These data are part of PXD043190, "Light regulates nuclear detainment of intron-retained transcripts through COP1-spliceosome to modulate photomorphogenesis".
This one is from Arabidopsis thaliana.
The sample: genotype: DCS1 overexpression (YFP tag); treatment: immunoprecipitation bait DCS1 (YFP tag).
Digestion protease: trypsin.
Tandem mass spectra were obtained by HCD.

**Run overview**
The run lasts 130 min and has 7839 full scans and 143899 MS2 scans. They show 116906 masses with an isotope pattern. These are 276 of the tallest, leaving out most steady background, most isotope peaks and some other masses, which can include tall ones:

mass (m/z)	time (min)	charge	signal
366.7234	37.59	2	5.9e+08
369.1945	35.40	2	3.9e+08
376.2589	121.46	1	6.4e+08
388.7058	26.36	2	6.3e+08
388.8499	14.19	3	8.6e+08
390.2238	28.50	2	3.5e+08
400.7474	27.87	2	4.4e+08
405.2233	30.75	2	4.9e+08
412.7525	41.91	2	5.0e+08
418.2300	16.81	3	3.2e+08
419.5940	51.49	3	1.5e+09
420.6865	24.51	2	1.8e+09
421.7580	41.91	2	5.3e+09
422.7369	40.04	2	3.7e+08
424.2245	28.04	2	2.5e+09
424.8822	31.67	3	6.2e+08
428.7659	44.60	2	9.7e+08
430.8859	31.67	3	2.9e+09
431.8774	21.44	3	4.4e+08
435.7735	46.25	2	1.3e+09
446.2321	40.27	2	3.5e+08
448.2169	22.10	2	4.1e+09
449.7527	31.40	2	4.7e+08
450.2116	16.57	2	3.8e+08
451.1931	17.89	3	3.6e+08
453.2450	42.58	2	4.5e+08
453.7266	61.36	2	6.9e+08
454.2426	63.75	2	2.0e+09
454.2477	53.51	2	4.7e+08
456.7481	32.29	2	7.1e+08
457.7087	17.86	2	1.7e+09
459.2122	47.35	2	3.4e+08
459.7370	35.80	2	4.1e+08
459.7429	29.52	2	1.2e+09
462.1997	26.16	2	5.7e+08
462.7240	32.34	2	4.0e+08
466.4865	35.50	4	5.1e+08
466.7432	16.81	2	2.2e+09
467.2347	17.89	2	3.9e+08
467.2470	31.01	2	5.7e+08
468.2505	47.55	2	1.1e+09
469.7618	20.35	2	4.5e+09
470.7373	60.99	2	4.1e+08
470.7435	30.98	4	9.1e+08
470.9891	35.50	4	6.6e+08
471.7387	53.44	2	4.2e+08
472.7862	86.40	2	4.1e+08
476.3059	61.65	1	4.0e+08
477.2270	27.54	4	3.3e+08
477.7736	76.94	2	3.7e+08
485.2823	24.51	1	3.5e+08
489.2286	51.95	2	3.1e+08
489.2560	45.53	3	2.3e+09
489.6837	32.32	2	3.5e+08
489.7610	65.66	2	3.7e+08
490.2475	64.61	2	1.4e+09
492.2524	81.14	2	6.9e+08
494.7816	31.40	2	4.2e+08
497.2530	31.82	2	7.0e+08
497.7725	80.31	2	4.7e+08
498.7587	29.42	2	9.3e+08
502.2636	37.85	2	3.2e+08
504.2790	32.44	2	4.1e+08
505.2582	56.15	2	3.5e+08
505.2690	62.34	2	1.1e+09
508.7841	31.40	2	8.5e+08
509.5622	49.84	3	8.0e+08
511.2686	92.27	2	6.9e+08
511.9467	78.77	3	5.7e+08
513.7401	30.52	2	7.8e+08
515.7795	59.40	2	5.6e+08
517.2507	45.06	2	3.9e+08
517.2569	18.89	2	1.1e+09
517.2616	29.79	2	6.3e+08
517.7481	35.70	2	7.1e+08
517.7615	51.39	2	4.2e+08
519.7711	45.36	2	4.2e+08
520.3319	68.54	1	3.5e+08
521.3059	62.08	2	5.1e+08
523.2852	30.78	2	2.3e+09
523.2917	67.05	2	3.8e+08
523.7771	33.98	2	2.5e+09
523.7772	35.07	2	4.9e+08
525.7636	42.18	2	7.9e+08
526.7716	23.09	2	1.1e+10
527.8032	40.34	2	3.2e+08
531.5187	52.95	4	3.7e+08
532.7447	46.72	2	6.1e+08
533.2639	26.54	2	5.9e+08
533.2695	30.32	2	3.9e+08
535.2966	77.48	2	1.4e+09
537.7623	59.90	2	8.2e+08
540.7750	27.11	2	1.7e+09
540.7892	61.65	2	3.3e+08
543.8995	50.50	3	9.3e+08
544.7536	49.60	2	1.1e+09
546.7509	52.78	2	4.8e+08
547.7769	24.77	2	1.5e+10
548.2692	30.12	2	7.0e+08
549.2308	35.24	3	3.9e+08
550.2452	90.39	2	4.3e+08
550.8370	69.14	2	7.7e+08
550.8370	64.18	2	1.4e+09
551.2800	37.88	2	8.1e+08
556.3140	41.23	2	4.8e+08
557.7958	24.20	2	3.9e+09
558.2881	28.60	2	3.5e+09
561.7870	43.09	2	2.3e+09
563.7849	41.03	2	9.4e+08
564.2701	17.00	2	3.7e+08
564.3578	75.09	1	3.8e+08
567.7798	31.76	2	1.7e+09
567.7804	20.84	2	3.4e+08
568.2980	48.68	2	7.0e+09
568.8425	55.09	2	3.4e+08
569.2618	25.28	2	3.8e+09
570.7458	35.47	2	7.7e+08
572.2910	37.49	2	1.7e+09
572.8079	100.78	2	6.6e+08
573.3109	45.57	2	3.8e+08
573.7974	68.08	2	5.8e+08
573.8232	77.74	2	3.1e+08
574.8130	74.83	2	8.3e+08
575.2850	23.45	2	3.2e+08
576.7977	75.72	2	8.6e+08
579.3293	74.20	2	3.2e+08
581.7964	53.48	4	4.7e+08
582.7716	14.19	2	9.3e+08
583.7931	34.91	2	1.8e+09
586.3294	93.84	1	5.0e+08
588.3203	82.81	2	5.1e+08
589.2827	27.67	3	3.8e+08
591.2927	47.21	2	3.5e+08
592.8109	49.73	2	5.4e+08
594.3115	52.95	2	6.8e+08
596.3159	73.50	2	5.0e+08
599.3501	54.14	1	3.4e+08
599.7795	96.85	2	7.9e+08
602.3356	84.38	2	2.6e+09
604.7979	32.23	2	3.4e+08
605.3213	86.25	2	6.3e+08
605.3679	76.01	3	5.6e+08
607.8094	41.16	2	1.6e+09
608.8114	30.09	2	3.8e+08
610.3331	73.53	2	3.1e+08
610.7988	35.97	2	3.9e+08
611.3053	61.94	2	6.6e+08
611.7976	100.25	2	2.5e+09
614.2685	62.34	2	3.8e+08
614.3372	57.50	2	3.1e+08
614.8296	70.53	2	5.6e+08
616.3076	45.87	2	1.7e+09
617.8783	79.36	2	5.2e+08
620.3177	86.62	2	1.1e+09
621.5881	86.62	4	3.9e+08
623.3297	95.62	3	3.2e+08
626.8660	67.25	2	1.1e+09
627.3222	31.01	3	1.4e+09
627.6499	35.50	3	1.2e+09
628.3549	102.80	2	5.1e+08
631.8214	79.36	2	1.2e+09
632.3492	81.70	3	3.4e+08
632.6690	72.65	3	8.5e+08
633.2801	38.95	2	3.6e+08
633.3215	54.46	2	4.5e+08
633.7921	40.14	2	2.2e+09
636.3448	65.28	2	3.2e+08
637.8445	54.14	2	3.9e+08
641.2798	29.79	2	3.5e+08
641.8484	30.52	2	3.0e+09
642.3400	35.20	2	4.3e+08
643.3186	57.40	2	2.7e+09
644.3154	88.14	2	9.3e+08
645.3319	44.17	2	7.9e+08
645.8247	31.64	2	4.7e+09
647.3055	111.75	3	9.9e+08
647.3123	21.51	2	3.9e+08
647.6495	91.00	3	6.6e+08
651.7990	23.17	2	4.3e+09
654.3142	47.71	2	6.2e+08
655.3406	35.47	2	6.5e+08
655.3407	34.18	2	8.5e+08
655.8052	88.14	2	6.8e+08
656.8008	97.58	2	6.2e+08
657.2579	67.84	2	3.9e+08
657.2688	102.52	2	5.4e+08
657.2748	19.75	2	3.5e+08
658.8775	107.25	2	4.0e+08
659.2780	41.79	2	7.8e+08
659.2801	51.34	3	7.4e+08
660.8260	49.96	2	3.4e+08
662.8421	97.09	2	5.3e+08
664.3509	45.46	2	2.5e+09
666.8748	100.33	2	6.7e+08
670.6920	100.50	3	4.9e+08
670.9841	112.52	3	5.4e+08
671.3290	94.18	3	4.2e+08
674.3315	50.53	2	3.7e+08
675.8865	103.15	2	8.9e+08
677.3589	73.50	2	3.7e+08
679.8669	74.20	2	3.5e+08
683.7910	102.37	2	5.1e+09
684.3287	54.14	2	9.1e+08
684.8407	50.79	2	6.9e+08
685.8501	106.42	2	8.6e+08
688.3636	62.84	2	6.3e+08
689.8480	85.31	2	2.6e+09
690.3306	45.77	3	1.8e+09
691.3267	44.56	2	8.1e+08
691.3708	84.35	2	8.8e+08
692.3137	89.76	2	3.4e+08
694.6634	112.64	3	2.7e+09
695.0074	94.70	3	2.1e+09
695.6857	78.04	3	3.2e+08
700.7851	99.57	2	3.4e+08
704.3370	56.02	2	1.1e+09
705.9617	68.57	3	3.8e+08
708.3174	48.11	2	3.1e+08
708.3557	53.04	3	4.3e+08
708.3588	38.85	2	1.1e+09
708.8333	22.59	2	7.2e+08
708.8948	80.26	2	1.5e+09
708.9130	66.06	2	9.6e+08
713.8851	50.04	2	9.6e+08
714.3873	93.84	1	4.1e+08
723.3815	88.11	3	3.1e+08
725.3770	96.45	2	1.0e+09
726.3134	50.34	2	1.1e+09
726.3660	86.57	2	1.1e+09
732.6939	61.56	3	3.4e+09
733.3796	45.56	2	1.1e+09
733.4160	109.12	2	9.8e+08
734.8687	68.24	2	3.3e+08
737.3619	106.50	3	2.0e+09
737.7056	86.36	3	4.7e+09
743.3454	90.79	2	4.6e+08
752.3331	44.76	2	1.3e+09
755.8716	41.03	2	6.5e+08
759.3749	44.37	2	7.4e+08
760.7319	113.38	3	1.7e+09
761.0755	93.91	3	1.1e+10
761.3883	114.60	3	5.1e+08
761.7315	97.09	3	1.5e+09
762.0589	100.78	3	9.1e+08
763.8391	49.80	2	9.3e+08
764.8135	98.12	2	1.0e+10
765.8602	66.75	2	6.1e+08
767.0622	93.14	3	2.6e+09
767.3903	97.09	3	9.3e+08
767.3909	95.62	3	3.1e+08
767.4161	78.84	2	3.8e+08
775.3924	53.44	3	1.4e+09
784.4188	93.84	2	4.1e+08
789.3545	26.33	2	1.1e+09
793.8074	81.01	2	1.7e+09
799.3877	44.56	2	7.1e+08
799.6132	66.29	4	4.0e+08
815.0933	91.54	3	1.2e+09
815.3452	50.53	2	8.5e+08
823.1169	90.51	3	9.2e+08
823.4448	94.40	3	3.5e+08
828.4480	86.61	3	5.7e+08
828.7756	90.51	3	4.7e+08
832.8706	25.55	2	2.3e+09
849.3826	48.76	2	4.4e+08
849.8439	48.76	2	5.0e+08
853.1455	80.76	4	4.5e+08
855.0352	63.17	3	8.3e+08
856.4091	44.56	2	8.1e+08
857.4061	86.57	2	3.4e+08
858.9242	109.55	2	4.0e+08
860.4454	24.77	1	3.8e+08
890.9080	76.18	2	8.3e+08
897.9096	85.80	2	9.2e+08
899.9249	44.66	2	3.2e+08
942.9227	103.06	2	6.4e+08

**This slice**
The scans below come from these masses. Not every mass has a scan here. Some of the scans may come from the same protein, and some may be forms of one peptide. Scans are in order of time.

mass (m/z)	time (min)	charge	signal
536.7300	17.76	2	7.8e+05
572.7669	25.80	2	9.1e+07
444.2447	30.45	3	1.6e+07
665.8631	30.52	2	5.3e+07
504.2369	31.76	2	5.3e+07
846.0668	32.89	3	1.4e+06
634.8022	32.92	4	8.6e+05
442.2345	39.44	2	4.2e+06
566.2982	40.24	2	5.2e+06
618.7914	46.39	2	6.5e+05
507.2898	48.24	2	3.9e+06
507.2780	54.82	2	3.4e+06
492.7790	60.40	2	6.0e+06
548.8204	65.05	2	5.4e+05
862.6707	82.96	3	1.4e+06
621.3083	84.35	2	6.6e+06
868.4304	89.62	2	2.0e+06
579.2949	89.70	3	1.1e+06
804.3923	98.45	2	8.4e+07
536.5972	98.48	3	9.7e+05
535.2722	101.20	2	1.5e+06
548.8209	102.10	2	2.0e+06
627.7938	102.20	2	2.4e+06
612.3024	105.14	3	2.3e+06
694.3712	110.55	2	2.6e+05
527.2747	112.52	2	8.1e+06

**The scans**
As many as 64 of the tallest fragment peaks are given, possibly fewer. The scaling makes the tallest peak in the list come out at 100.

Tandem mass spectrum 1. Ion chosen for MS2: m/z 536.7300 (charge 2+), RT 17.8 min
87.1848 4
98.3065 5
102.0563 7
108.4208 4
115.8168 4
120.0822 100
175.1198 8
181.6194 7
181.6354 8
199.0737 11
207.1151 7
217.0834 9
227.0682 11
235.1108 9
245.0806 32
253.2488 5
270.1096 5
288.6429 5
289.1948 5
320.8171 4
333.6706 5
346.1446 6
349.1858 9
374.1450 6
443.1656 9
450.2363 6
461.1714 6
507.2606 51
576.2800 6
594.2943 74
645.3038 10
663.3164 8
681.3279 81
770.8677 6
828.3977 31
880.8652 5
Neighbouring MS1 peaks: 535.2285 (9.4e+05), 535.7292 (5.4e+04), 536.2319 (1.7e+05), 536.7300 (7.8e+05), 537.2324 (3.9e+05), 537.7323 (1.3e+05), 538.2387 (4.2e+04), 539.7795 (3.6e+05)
Suggested sequence: EDFSSGTSSR
Est. probability: 99%
Protein: Glycerol-3-phosphate dehydrogenase SDP6, mitochondrial (SDP6, Q9SS48)
Fragment assignments:
  175.12 y1
  349.19 y3
  450.24 y4
  507.26 y5
  594.29 y6
  681.33 y7
  828.40 y8
  245.08 b2
  576.28 y6-H2O
  288.64 y6-H2O++
  663.32 y7-H2O
  227.07 b2-H2O
  374.15 b3-H2O
  461.17 b4-H2O
  102.06 a1
  217.08 a2
  207.12 int(FS-CO)
  235.11 int(FS)
  120.08 Imm-F

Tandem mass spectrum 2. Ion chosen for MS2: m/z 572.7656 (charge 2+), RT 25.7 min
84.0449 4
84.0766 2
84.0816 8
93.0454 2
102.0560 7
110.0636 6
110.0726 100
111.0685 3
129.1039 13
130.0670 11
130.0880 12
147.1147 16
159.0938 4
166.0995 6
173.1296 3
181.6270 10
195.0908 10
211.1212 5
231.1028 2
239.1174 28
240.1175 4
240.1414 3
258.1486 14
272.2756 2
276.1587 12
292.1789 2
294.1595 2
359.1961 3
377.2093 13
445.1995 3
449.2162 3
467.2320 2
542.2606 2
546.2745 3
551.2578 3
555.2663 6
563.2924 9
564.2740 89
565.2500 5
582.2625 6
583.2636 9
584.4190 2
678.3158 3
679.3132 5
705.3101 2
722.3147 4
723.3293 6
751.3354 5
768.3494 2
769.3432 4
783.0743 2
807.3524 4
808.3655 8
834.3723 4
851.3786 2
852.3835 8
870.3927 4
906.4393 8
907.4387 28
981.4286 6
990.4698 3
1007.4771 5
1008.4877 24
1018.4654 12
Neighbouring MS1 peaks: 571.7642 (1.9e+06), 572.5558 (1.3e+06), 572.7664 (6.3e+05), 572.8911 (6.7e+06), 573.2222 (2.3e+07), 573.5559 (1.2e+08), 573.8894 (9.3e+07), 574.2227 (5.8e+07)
Suggested sequence: HTVEDWTEK
Est. probability: 99%
Protein: Thioredoxin H3 (TRX3, Q42403)
Fragment assignments:
  147.11 y1
  276.16 y2
  377.21 y3
  563.29 y4
  678.32 y5
  807.35 y6
  906.44 y7
  1007.48 y8
  239.12 b2
  467.23 b4
  582.26 b5
  768.35 b6
  129.10 y1-H2O
  130.09 y1-NH3
  258.15 y2-H2O
  359.20 y3-H2O
  445.20 y7-NH3++
  990.47 y8-NH3
  449.22 b4-H2O
  851.38 b7-H2O
  211.12 a2
  231.10 int(TE)
  84.04 Imm-E-H2O
  84.08 Imm-K-NH3
  102.06 Imm-E
  110.07 Imm-H
  159.09 Imm-W

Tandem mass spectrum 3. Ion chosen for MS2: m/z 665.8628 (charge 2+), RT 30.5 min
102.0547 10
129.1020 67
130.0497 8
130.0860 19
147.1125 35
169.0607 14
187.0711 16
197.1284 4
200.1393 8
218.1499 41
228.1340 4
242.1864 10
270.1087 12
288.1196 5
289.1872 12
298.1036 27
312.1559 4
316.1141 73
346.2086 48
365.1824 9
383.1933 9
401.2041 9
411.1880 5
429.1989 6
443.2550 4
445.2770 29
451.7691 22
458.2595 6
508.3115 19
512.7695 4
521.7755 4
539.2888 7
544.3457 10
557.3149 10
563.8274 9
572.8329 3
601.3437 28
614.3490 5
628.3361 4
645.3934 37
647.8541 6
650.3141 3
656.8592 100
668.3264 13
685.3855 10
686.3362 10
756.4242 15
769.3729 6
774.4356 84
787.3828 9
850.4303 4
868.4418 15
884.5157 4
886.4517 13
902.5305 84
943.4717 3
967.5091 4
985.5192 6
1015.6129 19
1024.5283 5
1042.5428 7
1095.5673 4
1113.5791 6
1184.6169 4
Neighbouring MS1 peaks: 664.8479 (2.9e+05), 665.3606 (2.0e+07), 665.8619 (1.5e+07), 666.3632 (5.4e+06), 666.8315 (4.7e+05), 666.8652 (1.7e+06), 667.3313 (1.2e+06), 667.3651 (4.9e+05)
Suggested sequence: EGEIKETVVGAAK
Est. probability: 99%
Protein: Thioredoxin H3 (TRX3, Q42403)
Fragment assignments:
  147.11 y1
  218.15 y2
  289.19 y3
  346.21 y4
  445.28 y5
  544.35 y6
  645.39 y7
  774.44 y8
  902.53 y9
  451.77 y9++
  1015.61 y10
  508.31 y10++
  572.83 y11++
  601.34 y12++
  187.07 b2
  316.11 b3
  429.20 b4
  686.34 b6
  787.38 b7
  886.45 b8
  985.52 b9
  1042.54 b10
  521.78 b10++
  1113.58 b11
  1184.62 b12
  129.10 y1-H2O
  130.09 y1-NH3
  200.14 y2-H2O
  756.42 y8-H2O
  884.52 y9-H2O
  443.26 y9-NH3++
  563.83 y11-H2O++
  169.06 b2-H2O
  298.10 b3-H2O
  411.19 b4-H2O
  668.33 b6-H2O
  769.37 b7-H2O
  868.44 b8-H2O
  967.51 b9-H2O
  1024.53 b10-H2O
  512.77 b10-H2O++
  1095.57 b11-H2O
  102.05 a1
  288.12 a3
  401.20 a4
  656.86 parent-H2O++
  228.13 int(VGA)
  242.19 int(IK)
  458.26 int(KETV)

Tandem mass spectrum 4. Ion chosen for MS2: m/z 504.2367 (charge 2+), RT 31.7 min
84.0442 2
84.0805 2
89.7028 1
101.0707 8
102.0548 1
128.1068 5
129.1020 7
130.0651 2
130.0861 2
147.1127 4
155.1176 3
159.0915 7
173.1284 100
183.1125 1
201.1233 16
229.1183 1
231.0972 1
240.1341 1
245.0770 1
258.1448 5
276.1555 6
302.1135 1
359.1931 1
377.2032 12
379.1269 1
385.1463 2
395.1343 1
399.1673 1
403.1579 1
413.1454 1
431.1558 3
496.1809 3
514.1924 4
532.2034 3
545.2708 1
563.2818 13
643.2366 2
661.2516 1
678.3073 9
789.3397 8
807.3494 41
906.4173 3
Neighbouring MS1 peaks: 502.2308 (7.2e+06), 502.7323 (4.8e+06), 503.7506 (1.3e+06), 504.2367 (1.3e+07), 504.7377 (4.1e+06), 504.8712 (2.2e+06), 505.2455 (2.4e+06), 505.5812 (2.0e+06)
Against scan 2, this peptide measures about 137.06 Da lighter. Shared peaks include that scan's y1, y2, y3, y4, y5 and y6.
Suggested sequence: TVEDWTEK
Est. probability: 99%
Protein: Thioredoxin H3 (TRX3, Q42403)
Fragment assignments:
  147.11 y1
  276.16 y2
  377.20 y3
  563.28 y4
  678.31 y5
  807.35 y6
  906.42 y7
  201.12 b2
  129.10 y1-H2O
  130.09 y1-NH3
  258.14 y2-H2O
  359.19 y3-H2O
  545.27 y4-H2O
  789.34 y6-H2O
  183.11 b2-H2O
  173.13 a2
  229.12 int(VE)
  231.10 int(TE)
  245.08 int(ED)
  302.11 int(DW)
  403.16 int(DWT)
  413.15 int(EDW-H2O)
  431.16 int(EDW)
  532.20 int(EDWT)
  84.04 Imm-E-H2O
  84.08 Imm-K-NH3
  102.05 Imm-E
  159.09 Imm-W

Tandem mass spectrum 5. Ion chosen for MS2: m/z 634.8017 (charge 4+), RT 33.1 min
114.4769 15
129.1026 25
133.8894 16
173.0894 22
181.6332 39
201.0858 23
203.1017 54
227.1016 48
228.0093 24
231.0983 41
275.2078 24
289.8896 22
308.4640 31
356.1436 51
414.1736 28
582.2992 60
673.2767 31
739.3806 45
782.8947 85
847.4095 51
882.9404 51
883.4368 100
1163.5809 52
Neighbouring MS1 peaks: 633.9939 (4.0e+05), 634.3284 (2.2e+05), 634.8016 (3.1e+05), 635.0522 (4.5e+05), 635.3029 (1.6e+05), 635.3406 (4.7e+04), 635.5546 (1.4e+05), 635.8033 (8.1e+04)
Suggested sequence: TEPEESVAESSQVATSNKEEEKK
Est. probability: 90%
Protein: Sec-independent protein translocase protein TATA, chloroplastic (TATA, Q9LKU2)
Fragment assignments:
  275.21 y2
  1163.58 y10
  582.30 y10++
  739.38 y13++
  782.89 y14++
  847.41 y15++
  882.94 y16++
  231.10 b2
  673.28 b6
  129.10 y1-H2O
  203.10 a2
  201.09 int(AE)
  227.10 int(EP)
  356.14 int(EPE)
  883.44 y16++ M+1

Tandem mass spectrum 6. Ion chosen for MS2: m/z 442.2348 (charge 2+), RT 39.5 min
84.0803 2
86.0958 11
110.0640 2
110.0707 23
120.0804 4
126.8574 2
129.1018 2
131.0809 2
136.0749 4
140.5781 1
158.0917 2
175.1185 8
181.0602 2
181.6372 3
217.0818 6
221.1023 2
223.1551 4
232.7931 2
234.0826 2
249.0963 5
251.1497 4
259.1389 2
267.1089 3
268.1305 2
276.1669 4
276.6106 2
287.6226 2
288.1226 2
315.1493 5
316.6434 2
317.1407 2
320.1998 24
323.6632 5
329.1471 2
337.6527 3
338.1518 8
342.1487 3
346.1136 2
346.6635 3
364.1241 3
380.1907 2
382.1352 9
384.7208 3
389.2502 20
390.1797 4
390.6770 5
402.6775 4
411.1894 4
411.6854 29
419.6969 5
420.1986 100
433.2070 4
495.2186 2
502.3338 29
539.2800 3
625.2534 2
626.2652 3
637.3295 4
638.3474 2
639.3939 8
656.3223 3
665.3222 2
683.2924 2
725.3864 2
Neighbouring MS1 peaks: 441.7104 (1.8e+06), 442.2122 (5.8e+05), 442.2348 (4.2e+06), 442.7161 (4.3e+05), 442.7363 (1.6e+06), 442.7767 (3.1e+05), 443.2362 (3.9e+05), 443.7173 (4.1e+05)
Suggested sequence: DEHLLTR
Est. probability: 99%
Protein: Elongation factor 1-delta 1 (At1g30230, P48006) (or a close relative)
Fragment assignments:
  175.12 y1
  276.17 y2
  389.25 y3
  502.33 y4
  639.39 y5
  320.20 y5++
  384.72 y6++
  382.14 b3
  495.22 b4
  158.09 y1-NH3
  259.14 y2-NH3
  364.12 b3-H2O
  217.08 a2
  380.19 int(EHL)
  86.10 Imm-L/I
  110.07 Imm-H

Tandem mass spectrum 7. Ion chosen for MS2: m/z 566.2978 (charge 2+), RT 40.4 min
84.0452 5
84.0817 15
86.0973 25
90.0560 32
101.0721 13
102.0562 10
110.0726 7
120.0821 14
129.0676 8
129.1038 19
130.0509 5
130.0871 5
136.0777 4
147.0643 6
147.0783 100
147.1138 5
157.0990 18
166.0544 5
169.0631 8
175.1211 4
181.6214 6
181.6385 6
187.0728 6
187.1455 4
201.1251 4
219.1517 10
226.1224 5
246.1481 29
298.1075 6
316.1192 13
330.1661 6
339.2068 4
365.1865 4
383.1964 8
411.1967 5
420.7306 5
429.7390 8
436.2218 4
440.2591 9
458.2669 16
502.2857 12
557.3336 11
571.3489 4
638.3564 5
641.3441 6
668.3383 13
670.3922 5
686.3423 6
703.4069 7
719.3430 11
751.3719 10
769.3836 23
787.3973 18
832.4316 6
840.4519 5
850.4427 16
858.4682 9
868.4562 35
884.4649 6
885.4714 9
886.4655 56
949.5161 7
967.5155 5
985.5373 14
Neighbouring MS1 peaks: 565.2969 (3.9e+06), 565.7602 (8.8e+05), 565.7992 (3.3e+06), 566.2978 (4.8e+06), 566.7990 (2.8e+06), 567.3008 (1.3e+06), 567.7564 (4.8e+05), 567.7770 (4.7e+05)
Compared with scan 3, this peptide measures about 199.13 Da lighter. The peaks in common include that scan's b2, b3, b6, b7, b8 and b9. Shifted by that mass: scan 3's y3 to 90.06 (y1 here), y4 to 147.08 (y2 here), y5 to 246.15 (y3 here), y9 to 703.41 (y7 here).
Suggested sequence: EGEIKETVVGA
Est. probability: 99%
Protein: Thioredoxin H3 (TRX3, Q42403)
Fragment assignments:
  90.06 y1
  147.08 y2
  246.15 y3
  703.41 y7
  187.07 b2
  316.12 b3
  686.34 b6
  787.40 b7
  886.47 b8
  985.54 b9
  129.07 y2-H2O
  169.06 b2-H2O
  298.11 b3-H2O
  411.20 b4-H2O
  668.34 b6-H2O
  769.38 b7-H2O
  868.46 b8-H2O
  967.52 b9-H2O
  102.06 a1
  858.47 a8
  129.10 int(VG-CO)
  157.10 int(VG)
  201.13 int(TV)
  458.27 int(KETV)
  84.05 Imm-E-H2O
  84.08 Imm-K-NH3
  86.10 Imm-L/I

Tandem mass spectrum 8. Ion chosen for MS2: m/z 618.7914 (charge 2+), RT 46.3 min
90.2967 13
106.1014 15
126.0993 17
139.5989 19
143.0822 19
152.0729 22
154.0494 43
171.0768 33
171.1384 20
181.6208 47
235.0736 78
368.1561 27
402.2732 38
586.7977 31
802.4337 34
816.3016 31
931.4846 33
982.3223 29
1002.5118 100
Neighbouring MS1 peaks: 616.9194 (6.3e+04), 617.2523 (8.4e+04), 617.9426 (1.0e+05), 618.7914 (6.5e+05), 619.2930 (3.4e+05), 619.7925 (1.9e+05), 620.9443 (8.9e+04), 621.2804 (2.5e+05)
Suggested sequence: SM[Oxidation]AEDAVDAAIK
Est. probability: 90%
Protein: Glycerol-3-phosphate dehydrogenase SDP6, mitochondrial (SDP6, Q9SS48)
Fragment assignments:
  402.27 y4
  802.43 y8
  931.48 y9
  1002.51 y10
  235.07 b2
  171.08 b2-CH4SO
  586.80 parent-CH4SO++
  143.08 int(AA)

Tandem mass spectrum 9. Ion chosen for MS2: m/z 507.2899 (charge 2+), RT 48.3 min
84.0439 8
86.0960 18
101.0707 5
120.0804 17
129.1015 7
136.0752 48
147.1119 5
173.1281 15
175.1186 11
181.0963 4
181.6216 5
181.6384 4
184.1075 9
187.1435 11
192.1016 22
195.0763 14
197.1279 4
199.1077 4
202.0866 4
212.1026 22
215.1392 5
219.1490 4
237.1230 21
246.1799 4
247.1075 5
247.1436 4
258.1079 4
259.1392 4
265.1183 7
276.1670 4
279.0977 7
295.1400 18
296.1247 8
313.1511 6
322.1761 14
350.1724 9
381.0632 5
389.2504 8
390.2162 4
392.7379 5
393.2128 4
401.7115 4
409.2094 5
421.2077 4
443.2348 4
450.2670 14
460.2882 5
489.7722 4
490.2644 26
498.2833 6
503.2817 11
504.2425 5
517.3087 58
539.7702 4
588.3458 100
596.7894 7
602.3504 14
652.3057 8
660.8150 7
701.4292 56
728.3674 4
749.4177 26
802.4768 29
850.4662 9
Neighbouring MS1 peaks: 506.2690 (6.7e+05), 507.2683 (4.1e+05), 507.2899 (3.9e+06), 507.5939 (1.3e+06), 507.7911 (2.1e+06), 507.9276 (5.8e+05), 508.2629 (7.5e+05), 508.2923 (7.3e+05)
Suggested sequence: NPTLAGALTR
Est. probability: 99%
Protein: SH3 domain-containing protein (TASH3, F4IL68)
Fragment assignments:
  175.12 y1
  276.17 y2
  389.25 y3
  460.29 y4
  517.31 y5
  588.35 y6
  701.43 y7
  802.48 y8
  450.27 y9++
  212.10 b2
  313.15 b3
  259.14 y2-NH3
  392.74 y8-H2O++
  195.08 b2-NH3
  295.14 b3-H2O
  296.12 b3-NH3
  409.21 b4-NH3
  184.11 a2
  498.28 parent-H2O++
  181.10 int(PT-H2O)
  187.14 int(TL-CO)
  197.13 int(TL-H2O)
  199.11 int(PT)
  215.14 int(TL)
  86.10 Imm-L/I
Probable second peptide in the scan: YTFVEQVK [z=2] - y1 147.11, y2 246.18, b2 265.12, y4 503.28, y5 602.35, y6 749.42, y7 850.47

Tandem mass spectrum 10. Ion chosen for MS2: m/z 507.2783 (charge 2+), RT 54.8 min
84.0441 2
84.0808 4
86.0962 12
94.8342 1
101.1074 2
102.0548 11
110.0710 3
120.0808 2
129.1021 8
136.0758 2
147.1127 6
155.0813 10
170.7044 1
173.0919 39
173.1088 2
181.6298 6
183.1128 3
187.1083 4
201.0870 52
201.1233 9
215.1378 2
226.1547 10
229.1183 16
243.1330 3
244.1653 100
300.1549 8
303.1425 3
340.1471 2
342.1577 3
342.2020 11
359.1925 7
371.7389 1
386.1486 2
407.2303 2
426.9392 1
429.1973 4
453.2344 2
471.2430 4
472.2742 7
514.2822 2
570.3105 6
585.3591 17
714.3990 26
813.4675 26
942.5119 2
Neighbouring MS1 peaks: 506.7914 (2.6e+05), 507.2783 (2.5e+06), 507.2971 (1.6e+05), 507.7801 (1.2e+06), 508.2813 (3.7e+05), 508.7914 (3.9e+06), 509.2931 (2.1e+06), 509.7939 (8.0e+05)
Suggested sequence: AEVELLDPK
Est. probability: 99%
Protein: DNA gyrase subunit A, chloroplastic/mitochondrial (GYRA, Q9CAF6)
Fragment assignments:
  147.11 y1
  244.17 y2
  359.19 y3
  472.27 y4
  585.36 y5
  714.40 y6
  813.47 y7
  942.51 y8
  201.09 b2
  300.15 b3
  429.20 b4
  129.10 y1-H2O
  226.15 y2-H2O
  173.09 a2
  201.12 int(EV-CO)
  215.14 int(EL-CO)
  229.12 int(EV)
  243.13 int(EL)
  342.20 int(VEL)
  471.24 int(EVEL)
  84.04 Imm-E-H2O
  84.08 Imm-K-NH3
  86.10 Imm-L/I
  101.11 Imm-K
  102.05 Imm-E

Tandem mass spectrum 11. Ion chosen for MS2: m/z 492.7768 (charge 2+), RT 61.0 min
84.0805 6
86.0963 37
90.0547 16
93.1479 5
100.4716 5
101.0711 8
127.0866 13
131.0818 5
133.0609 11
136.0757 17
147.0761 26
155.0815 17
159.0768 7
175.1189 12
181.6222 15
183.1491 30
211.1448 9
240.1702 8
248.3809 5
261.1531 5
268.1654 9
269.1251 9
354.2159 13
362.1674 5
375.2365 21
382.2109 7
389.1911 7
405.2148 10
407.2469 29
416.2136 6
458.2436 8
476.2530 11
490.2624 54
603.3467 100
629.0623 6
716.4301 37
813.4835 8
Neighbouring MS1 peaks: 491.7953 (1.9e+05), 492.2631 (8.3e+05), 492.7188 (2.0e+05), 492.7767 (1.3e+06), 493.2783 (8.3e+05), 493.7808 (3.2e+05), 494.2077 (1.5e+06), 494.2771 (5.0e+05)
Suggested sequence: GGGPILDSLR
Est. probability: 99%
Protein: Glycerol-3-phosphate dehydrogenase SDP6, mitochondrial (SDP6, Q9SS48)
Fragment assignments:
  175.12 y1
  375.24 y3
  490.26 y4
  603.35 y5
  716.43 y6
  813.48 y7
  407.25 y7++
  269.13 b4
  382.21 b5
  354.22 a5
  127.09 int(GP-CO)
  155.08 int(GP)
  183.15 int(PI-CO)
  211.14 int(PI)
  268.17 int(GPI)
  86.10 Imm-L/I

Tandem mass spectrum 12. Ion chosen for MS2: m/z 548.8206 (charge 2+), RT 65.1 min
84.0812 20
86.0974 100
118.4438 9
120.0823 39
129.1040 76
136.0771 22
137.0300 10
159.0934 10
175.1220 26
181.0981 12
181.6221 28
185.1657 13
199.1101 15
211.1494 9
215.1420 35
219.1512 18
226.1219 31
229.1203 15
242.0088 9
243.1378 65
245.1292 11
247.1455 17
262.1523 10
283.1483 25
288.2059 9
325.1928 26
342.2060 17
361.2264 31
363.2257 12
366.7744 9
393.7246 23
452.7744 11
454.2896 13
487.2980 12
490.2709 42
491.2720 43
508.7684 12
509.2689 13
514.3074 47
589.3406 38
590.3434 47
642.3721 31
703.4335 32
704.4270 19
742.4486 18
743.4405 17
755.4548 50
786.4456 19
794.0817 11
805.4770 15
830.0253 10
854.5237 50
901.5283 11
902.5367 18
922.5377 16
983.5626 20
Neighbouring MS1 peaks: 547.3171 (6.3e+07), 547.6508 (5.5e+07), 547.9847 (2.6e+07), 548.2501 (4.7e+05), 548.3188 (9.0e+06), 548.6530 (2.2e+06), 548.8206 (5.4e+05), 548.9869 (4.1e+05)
Suggested sequence: IEVLQPEIR
Est. probability: 99%
Protein: hypothetical protein (AT9943_LOCUS19843, A0A7G2FGH9)
Fragment assignments:
  175.12 y1
  288.21 y2
  514.31 y4
  642.37 y5
  755.45 y6
  854.52 y7
  983.56 y8
  243.14 b2
  342.21 b3
  922.54 b8
  215.14 a2
  86.10 Imm-L/I

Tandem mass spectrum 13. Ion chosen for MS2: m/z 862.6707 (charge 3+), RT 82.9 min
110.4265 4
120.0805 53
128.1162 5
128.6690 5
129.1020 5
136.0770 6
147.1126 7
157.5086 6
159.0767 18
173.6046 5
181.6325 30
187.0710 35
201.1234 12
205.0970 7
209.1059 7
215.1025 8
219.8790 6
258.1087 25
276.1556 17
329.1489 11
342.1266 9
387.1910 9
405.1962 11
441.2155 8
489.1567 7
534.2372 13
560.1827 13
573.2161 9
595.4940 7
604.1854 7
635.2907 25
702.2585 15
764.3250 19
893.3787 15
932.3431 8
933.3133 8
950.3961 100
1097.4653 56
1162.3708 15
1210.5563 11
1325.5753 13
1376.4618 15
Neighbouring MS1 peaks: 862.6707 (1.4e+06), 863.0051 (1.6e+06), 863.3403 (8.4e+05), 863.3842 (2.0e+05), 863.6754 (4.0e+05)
Suggested sequence: DAAADEEDDDDVDLFGEETEEEK
Est. probability: 99%
Protein: Elongation factor 1-delta 1 (At1g30230, P48006)
Fragment assignments:
  147.11 y1
  276.16 y2
  405.20 y3
  534.24 y4
  635.29 y5
  764.33 y6
  893.38 y7
  950.40 y8
  1097.47 y9
  1210.56 y10
  1325.58 y11
  187.07 b2
  258.11 b3
  329.15 b4
  573.22 b6
  702.26 b7
  1162.37 b11
  1376.46 b13
  129.10 y1-H2O
  387.19 y3-H2O
  159.08 a2
  205.10 int(FG)
  215.10 int(DV)
  120.08 Imm-F

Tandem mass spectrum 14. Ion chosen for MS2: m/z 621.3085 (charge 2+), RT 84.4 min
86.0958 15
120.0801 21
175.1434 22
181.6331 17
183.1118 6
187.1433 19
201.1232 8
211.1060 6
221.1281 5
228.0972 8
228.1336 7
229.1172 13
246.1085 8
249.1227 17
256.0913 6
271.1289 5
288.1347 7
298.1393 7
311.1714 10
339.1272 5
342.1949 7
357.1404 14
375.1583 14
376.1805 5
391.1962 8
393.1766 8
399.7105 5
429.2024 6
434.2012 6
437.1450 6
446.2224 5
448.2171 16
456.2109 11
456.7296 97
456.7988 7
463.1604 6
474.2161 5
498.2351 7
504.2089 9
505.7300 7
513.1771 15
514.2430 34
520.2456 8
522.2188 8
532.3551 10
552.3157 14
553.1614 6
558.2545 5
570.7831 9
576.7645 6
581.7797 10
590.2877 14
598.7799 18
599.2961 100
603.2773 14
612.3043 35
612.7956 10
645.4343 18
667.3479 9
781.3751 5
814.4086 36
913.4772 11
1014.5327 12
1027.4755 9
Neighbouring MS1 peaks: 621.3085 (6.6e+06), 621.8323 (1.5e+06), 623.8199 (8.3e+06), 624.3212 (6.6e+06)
Suggested sequence: no reliable match

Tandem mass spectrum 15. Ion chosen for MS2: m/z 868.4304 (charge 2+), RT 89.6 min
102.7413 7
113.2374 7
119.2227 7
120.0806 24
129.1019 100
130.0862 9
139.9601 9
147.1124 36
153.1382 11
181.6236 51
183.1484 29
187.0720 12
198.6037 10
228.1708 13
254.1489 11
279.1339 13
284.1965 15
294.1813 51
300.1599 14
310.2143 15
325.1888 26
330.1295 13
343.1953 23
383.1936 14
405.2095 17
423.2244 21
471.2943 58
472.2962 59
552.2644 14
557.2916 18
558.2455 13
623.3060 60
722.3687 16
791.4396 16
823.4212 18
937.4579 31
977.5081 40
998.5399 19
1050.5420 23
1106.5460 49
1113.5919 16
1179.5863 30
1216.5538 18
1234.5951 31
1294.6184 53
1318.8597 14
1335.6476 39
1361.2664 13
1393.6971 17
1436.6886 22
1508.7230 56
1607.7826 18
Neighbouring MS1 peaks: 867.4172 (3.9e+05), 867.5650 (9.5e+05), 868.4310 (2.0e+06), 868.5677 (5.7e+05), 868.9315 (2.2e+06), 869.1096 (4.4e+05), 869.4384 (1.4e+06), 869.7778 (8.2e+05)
Suggested sequence: KVDVDELNTVAEEFK
Est. probability: 90%
Protein: Thioredoxin H3 (TRX3, Q42403)
Fragment assignments:
  147.11 y1
  294.18 y2
  423.22 y3
  552.26 y4
  623.31 y5
  722.37 y6
  823.42 y7
  937.46 y8
  1050.54 y9
  1179.59 y10
  1294.62 y11
  1393.70 y12
  1508.72 y13
  1607.78 y14
  228.17 b2
  343.20 b3
  557.29 b5
  1113.59 b10
  129.10 y1-H2O
  130.09 y1-NH3
  405.21 y3-H2O
  325.19 b3-H2O
  330.13 int(DVD)
  120.08 Imm-F

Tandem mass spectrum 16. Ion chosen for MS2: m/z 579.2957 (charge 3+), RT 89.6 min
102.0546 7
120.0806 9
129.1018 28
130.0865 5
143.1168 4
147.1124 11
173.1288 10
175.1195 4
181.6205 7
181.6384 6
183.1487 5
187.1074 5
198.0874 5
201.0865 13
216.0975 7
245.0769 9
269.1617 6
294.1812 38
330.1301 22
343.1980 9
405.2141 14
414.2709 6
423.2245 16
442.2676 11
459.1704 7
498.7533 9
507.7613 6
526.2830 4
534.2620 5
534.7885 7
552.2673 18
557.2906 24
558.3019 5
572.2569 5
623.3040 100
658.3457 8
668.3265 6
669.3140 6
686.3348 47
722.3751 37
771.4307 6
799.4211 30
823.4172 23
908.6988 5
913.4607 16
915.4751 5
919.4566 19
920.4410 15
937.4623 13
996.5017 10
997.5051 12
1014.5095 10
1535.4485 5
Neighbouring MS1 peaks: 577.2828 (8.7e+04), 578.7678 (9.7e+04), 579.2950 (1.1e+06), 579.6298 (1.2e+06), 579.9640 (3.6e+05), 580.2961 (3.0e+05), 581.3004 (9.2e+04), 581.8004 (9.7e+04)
The same neutral mass as scan 15, at another charge and at about the same time. Shared peaks include that scan's y1, y2, y3, y4, y5, y6, y7 and y8.
Suggested sequence: KVDVDELNTVAEEFK
Est. probability: 99%
Protein: Thioredoxin H3 (TRX3, Q42403)
Fragment assignments:
  147.11 y1
  294.18 y2
  423.22 y3
  552.27 y4
  623.30 y5
  722.38 y6
  823.42 y7
  937.46 y8
  343.20 b3
  442.27 b4
  557.29 b5
  686.33 b6
  799.42 b7
  913.46 b8
  1014.51 b9
  507.76 b9++
  129.10 y1-H2O
  130.09 y1-NH3
  405.21 y3-H2O
  534.26 y4-H2O
  919.46 y8-H2O
  920.44 y8-NH3
  668.33 b6-H2O
  669.31 b6-NH3
  996.50 b9-H2O
  498.75 b9-H2O++
  414.27 a4
  658.35 a6
  198.09 int(NT-H2O)
  201.09 int(AE)
  216.10 int(NT)
  245.08 int(DE)
  330.13 int(DVD)
  459.17 int(DVDE)
  102.05 Imm-E
  120.08 Imm-F
  997.51 b9-H2O M+1

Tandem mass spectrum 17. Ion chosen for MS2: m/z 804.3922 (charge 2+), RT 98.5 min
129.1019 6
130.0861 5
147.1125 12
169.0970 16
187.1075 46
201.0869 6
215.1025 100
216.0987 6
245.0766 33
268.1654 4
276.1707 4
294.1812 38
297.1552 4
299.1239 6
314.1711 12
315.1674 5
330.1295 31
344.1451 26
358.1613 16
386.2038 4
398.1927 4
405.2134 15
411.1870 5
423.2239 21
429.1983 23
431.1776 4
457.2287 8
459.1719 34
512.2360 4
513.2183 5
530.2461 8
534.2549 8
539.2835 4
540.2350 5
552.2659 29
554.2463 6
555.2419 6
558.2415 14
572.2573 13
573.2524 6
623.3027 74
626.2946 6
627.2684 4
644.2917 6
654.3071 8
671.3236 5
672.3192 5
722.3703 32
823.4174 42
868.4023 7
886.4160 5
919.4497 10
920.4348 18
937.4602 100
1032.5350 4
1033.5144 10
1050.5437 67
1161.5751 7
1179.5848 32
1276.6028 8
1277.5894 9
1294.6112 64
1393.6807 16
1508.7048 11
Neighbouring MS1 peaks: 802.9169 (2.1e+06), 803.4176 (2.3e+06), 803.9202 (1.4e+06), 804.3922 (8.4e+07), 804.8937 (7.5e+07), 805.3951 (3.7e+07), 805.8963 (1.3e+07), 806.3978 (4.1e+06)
Compared with scan 15, the neutral mass is about 128.08 Da lighter. Shared peaks include that scan's y6, y7, y8, y9, y10, y11, y12 and y13.
Suggested sequence: VDVDELNTVAEEFK
Est. probability: 99%
Protein: Thioredoxin H3 (TRX3, Q42403)
Fragment assignments:
  147.11 y1
  294.18 y2
  423.22 y3
  552.27 y4
  623.30 y5
  722.37 y6
  823.42 y7
  937.46 y8
  1050.54 y9
  1179.58 y10
  1294.61 y11
  1393.68 y12
  1508.70 y13
  215.10 b2
  314.17 b3
  429.20 b4
  558.24 b5
  671.32 b6
  886.42 b8
  129.10 y1-H2O
  130.09 y1-NH3
  276.17 y2-H2O
  405.21 y3-H2O
  534.25 y4-H2O
  919.45 y8-H2O
  920.43 y8-NH3
  1032.54 y9-H2O
  1033.51 y9-NH3
  1161.58 y10-H2O
  1276.60 y11-H2O
  1277.59 y11-NH3
  411.19 b4-H2O
  540.24 b5-H2O
  868.40 b8-H2O
  187.11 a2
  530.25 a5
  201.09 int(AE)
  216.10 int(NT)
  245.08 int(DE)
  297.16 int(NTV-H2O)
  315.17 int(NTV)
  330.13 int(DVD)
  344.15 int(VDE)
  358.16 int(DEL)
  386.20 int(NTVA)
  457.23 int(VDEL)
  459.17 int(DVDE)

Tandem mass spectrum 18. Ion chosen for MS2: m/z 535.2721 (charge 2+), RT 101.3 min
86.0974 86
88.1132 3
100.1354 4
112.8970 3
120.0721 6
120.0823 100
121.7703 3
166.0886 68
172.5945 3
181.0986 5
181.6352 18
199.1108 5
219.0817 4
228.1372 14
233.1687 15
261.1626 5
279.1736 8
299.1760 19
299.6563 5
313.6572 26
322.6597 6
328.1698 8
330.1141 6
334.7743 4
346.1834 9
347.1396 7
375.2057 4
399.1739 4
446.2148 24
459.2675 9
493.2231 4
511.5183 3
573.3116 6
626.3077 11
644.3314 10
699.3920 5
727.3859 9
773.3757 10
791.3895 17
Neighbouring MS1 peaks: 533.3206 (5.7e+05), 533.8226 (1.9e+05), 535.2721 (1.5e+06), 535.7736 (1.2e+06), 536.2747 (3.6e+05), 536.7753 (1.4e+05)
Suggested sequence: VQAM[Oxidation]PTFIF
Est. probability: 99%
Protein: Thioredoxin H3 (TRX3, Q42403)
Fragment assignments:
  166.09 y1
  279.17 y2
  228.14 b2
  299.18 b3
  446.21 b4
  791.39 b7
  261.16 y2-H2O
  626.31 b6-H2O
  727.39 b7-CH4SO
  773.38 b7-H2O
  181.10 int(PT-H2O)
  199.11 int(PT)
  219.08 int(AM[Oxidation])
  328.17 int(PTF-H2O)
  346.18 int(PTF)
  459.27 int(PTFI)
  86.10 Imm-L/I
  120.08 Imm-F

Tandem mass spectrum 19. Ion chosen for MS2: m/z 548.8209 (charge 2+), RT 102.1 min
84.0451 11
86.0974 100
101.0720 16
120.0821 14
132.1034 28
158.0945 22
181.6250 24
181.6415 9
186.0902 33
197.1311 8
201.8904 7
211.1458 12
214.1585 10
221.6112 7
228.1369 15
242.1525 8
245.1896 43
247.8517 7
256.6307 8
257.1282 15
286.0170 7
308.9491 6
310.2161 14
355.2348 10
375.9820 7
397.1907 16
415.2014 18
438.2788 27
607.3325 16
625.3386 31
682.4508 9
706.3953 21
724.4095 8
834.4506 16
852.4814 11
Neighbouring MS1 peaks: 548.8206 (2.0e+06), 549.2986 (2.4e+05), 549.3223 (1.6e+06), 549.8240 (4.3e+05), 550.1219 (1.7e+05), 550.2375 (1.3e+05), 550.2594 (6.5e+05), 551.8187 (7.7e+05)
Suggested sequence: NAAGTPLVQIL
Est. probability: 99%
Protein: DNA gyrase subunit A, chloroplastic/mitochondrial (GYRA, Q9CAF6)
Fragment assignments:
  132.10 y1
  245.19 y2
  186.09 b2
  257.13 b3
  415.20 b5
  625.34 b7
  724.41 b8
  397.19 b5-H2O
  607.33 b7-H2O
  706.40 b8-H2O
  158.09 a2
  211.15 int(PL)
  214.16 int(QI-CO)
  228.14 int(VQ)
  242.15 int(QI)
  310.22 int(PLV)
  438.28 int(PLVQ)
  84.05 Imm-Q-NH3
  86.10 Imm-L/I
  101.07 Imm-Q

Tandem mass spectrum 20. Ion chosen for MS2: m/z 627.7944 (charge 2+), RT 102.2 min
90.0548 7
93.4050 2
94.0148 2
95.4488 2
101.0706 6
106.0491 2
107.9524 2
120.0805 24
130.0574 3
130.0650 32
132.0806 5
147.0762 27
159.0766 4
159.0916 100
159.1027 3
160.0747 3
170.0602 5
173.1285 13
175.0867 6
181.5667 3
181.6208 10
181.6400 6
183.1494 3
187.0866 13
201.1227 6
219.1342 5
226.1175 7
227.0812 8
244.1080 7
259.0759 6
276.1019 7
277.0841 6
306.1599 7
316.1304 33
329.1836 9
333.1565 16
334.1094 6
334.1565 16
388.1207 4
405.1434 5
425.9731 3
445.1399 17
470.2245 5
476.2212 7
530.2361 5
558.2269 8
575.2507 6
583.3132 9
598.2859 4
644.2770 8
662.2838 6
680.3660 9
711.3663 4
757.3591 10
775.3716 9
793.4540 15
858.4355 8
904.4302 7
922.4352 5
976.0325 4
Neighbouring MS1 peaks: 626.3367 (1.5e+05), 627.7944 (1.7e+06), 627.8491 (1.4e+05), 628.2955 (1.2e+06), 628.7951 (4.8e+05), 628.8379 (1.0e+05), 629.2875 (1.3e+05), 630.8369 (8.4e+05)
Suggested sequence: SIQM[Oxidation]EGLFWGA
Est. probability: 99%
Protein: Elongation factor 1-delta 1 (At1g30230, P48006) (or a close relative)
Fragment assignments:
  90.05 y1
  147.08 y2
  333.16 y3
  201.12 b2
  329.18 b3
  476.22 b4
  662.28 b6
  775.37 b7
  922.44 b8
  598.29 b6-CH4SO
  644.28 b6-H2O
  711.37 b7-CH4SO
  757.36 b7-H2O
  858.44 b8-CH4SO
  904.43 b8-H2O
  173.13 a2
  244.11 int(WG)
  259.08 int(M[Oxidation]E-H2O)
  276.10 int(QM[Oxidation])
  277.08 int(M[Oxidation]E)
  306.16 int(FW-CO)
  334.11 int(M[Oxidation]EG)
  334.16 int(FW)
  405.14 int(QM[Oxidation]E)
  101.07 Imm-Q
  120.08 Imm-F
  159.09 Imm-W

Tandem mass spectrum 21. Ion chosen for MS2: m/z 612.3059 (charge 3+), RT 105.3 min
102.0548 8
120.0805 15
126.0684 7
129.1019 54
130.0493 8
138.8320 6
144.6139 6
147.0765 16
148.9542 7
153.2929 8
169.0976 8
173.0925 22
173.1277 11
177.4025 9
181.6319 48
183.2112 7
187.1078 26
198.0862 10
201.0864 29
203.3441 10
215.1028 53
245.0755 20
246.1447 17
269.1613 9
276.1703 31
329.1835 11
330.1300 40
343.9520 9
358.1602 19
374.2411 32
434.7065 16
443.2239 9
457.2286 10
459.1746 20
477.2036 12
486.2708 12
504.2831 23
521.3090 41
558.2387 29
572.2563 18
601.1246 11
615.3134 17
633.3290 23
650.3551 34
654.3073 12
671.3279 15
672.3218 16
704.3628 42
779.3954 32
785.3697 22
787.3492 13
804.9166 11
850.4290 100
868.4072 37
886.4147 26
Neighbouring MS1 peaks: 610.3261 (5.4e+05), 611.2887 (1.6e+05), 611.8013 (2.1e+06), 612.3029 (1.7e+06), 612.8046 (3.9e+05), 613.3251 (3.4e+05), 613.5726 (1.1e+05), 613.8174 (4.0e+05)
Against scan 17, this peptide measures about 227.13 Da heavier. The peaks in common include scan 17's b2, b5, b6 and b8. Moved by the same mass: scan 17's y1 to 374.24 (y3 here), y2 to 521.31 (y4 here), y3 to 650.36 (y5 here), y4 to 779.40 (y6 here), y5 to 850.43 (y7 here).
Suggested sequence: VDVDELNTVAEEFKVQ
Est. probability: 99%
Protein: Thioredoxin H3 (TRX3, Q42403)
Fragment assignments:
  147.08 y1
  246.14 y2
  374.24 y3
  521.31 y4
  650.36 y5
  779.40 y6
  850.43 y7
  215.10 b2
  558.24 b5
  671.33 b6
  785.37 b7
  886.41 b8
  130.05 y1-NH3
  504.28 y4-NH3
  633.33 y5-NH3
  187.11 a2
  173.09 int(AE-CO)
  201.09 int(AE)
  245.08 int(DE)
  276.17 int(FK)
  329.18 int(LNT)
  330.13 int(DVD)
  358.16 int(DEL)
  457.23 int(VDEL)
  459.17 int(DVDE)
  102.05 Imm-E
  120.08 Imm-F

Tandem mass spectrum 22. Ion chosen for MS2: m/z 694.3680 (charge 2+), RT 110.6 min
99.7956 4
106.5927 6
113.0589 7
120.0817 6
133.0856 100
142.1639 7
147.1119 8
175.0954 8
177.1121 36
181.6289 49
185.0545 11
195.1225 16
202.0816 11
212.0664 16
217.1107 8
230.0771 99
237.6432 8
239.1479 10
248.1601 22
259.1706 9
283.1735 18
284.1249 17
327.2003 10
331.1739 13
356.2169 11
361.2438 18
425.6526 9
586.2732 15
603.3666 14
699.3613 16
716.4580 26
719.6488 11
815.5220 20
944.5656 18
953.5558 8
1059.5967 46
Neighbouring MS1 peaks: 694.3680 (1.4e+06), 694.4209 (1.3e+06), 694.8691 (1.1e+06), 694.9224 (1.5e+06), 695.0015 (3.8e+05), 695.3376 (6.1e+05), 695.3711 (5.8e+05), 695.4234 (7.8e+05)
Suggested sequence: DNVDEVIELITK
Est. probability: 99%
Protein: DNA gyrase subunit A, chloroplastic/mitochondrial (GYRA, Q9CAF6)
Fragment assignments:
  147.11 y1
  248.16 y2
  361.24 y3
  603.37 y5
  716.46 y6
  815.52 y7
  944.57 y8
  1059.60 y9
  230.08 b2
  212.07 b2-H2O
  202.08 a2
  356.22 int(IEL)

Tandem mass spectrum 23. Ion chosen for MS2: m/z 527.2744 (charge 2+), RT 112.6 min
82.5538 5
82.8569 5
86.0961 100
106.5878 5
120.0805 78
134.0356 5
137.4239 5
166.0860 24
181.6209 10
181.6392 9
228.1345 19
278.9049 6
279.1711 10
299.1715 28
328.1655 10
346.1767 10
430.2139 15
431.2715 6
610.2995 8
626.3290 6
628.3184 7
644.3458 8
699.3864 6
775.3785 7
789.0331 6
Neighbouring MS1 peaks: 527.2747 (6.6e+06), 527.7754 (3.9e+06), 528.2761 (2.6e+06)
Compared with scan 18, the neutral mass is about 16.00 Da lighter. The peaks in common include scan 18's b2, b3, y1 and y2. Shifted by that mass: that scan's b4 to 430.21, b7 to 775.38.
Suggested sequence: VQAMPTFIF
Est. probability: 99%
Protein: Thioredoxin H3 (TRX3, Q42403)
Fragment assignments:
  166.09 y1
  279.17 y2
  228.13 b2
  299.17 b3
  430.21 b4
  628.32 b6
  775.38 b7
  610.30 b6-H2O
  328.17 int(PTF-H2O)
  346.18 int(PTF)
  86.10 Imm-L/I
  120.08 Imm-F

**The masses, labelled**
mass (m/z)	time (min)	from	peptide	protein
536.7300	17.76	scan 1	EDFSSGTSSR	SDP6
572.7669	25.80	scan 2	HTVEDWTEK	TRX3
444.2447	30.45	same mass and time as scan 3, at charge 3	EGEIKETVVGAAK	TRX3
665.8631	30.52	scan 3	EGEIKETVVGAAK	TRX3
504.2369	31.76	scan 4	TVEDWTEK	TRX3
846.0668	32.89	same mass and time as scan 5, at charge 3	TEPEESVAESSQVATSNKEEEKK	TATA
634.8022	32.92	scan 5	TEPEESVAESSQVATSNKEEEKK	TATA
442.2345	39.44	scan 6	DEHLLTR	At1g30230 (or a close relative)
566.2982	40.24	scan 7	EGEIKETVVGA	TRX3
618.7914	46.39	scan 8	SM[Oxidation]AEDAVDAAIK	SDP6
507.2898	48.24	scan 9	NPTLAGALTR	TASH3
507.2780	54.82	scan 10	AEVELLDPK	GYRA
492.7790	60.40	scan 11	GGGPILDSLR	SDP6
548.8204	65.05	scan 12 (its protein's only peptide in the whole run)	IEVLQPEIR	hypothetical protein (A0A7G2FGH9) (rests on one peptide)
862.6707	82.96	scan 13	DAAADEEDDDDVDLFGEETEEEK	At1g30230
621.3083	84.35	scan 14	not assigned	-
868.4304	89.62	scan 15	KVDVDELNTVAEEFK	TRX3
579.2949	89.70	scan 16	KVDVDELNTVAEEFK	TRX3
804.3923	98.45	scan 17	VDVDELNTVAEEFK	TRX3
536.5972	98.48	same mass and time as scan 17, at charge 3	VDVDELNTVAEEFK	TRX3
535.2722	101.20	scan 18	VQAM[Oxidation]PTFIF	TRX3
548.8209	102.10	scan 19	NAAGTPLVQIL	GYRA
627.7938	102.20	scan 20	SIQM[Oxidation]EGLFWGA	At1g30230 (or a close relative)
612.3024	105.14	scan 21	VDVDELNTVAEEFKVQ	TRX3
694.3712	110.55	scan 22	DNVDEVIELITK	GYRA
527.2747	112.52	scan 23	VQAMPTFIF	TRX3

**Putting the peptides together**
- Scans 1, 8 and 11: 3 peptides of Glycerol-3-phosphate dehydrogenase SDP6, mitochondrial (SDP6, Q9SS48). These scans cover residues 36-45, 105-114 and 444-455 of its 629 residues.
- Scans 2, 3, 4, 7, 15, 16, 17, 18, 21 and 23: 8 peptides of Thioredoxin H3 (TRX3, Q42403). These scans cover residues 11-19, 63-86 and 89-101 of its 118 residues.
- Scans 6, 13 and 20: 3 peptides of Elongation factor 1-delta 1 (At1g30230, P48006). These scans cover residues 17-23, 99-121 and 167-177 of its 231 residues. 2 of the peptides could also come from a close relative.
- Scans 10, 19 and 22: 3 peptides of DNA gyrase subunit A, chloroplastic/mitochondrial (GYRA, Q9CAF6). These scans cover residues 340-348, 483-494 and 675-685 of its 950 residues.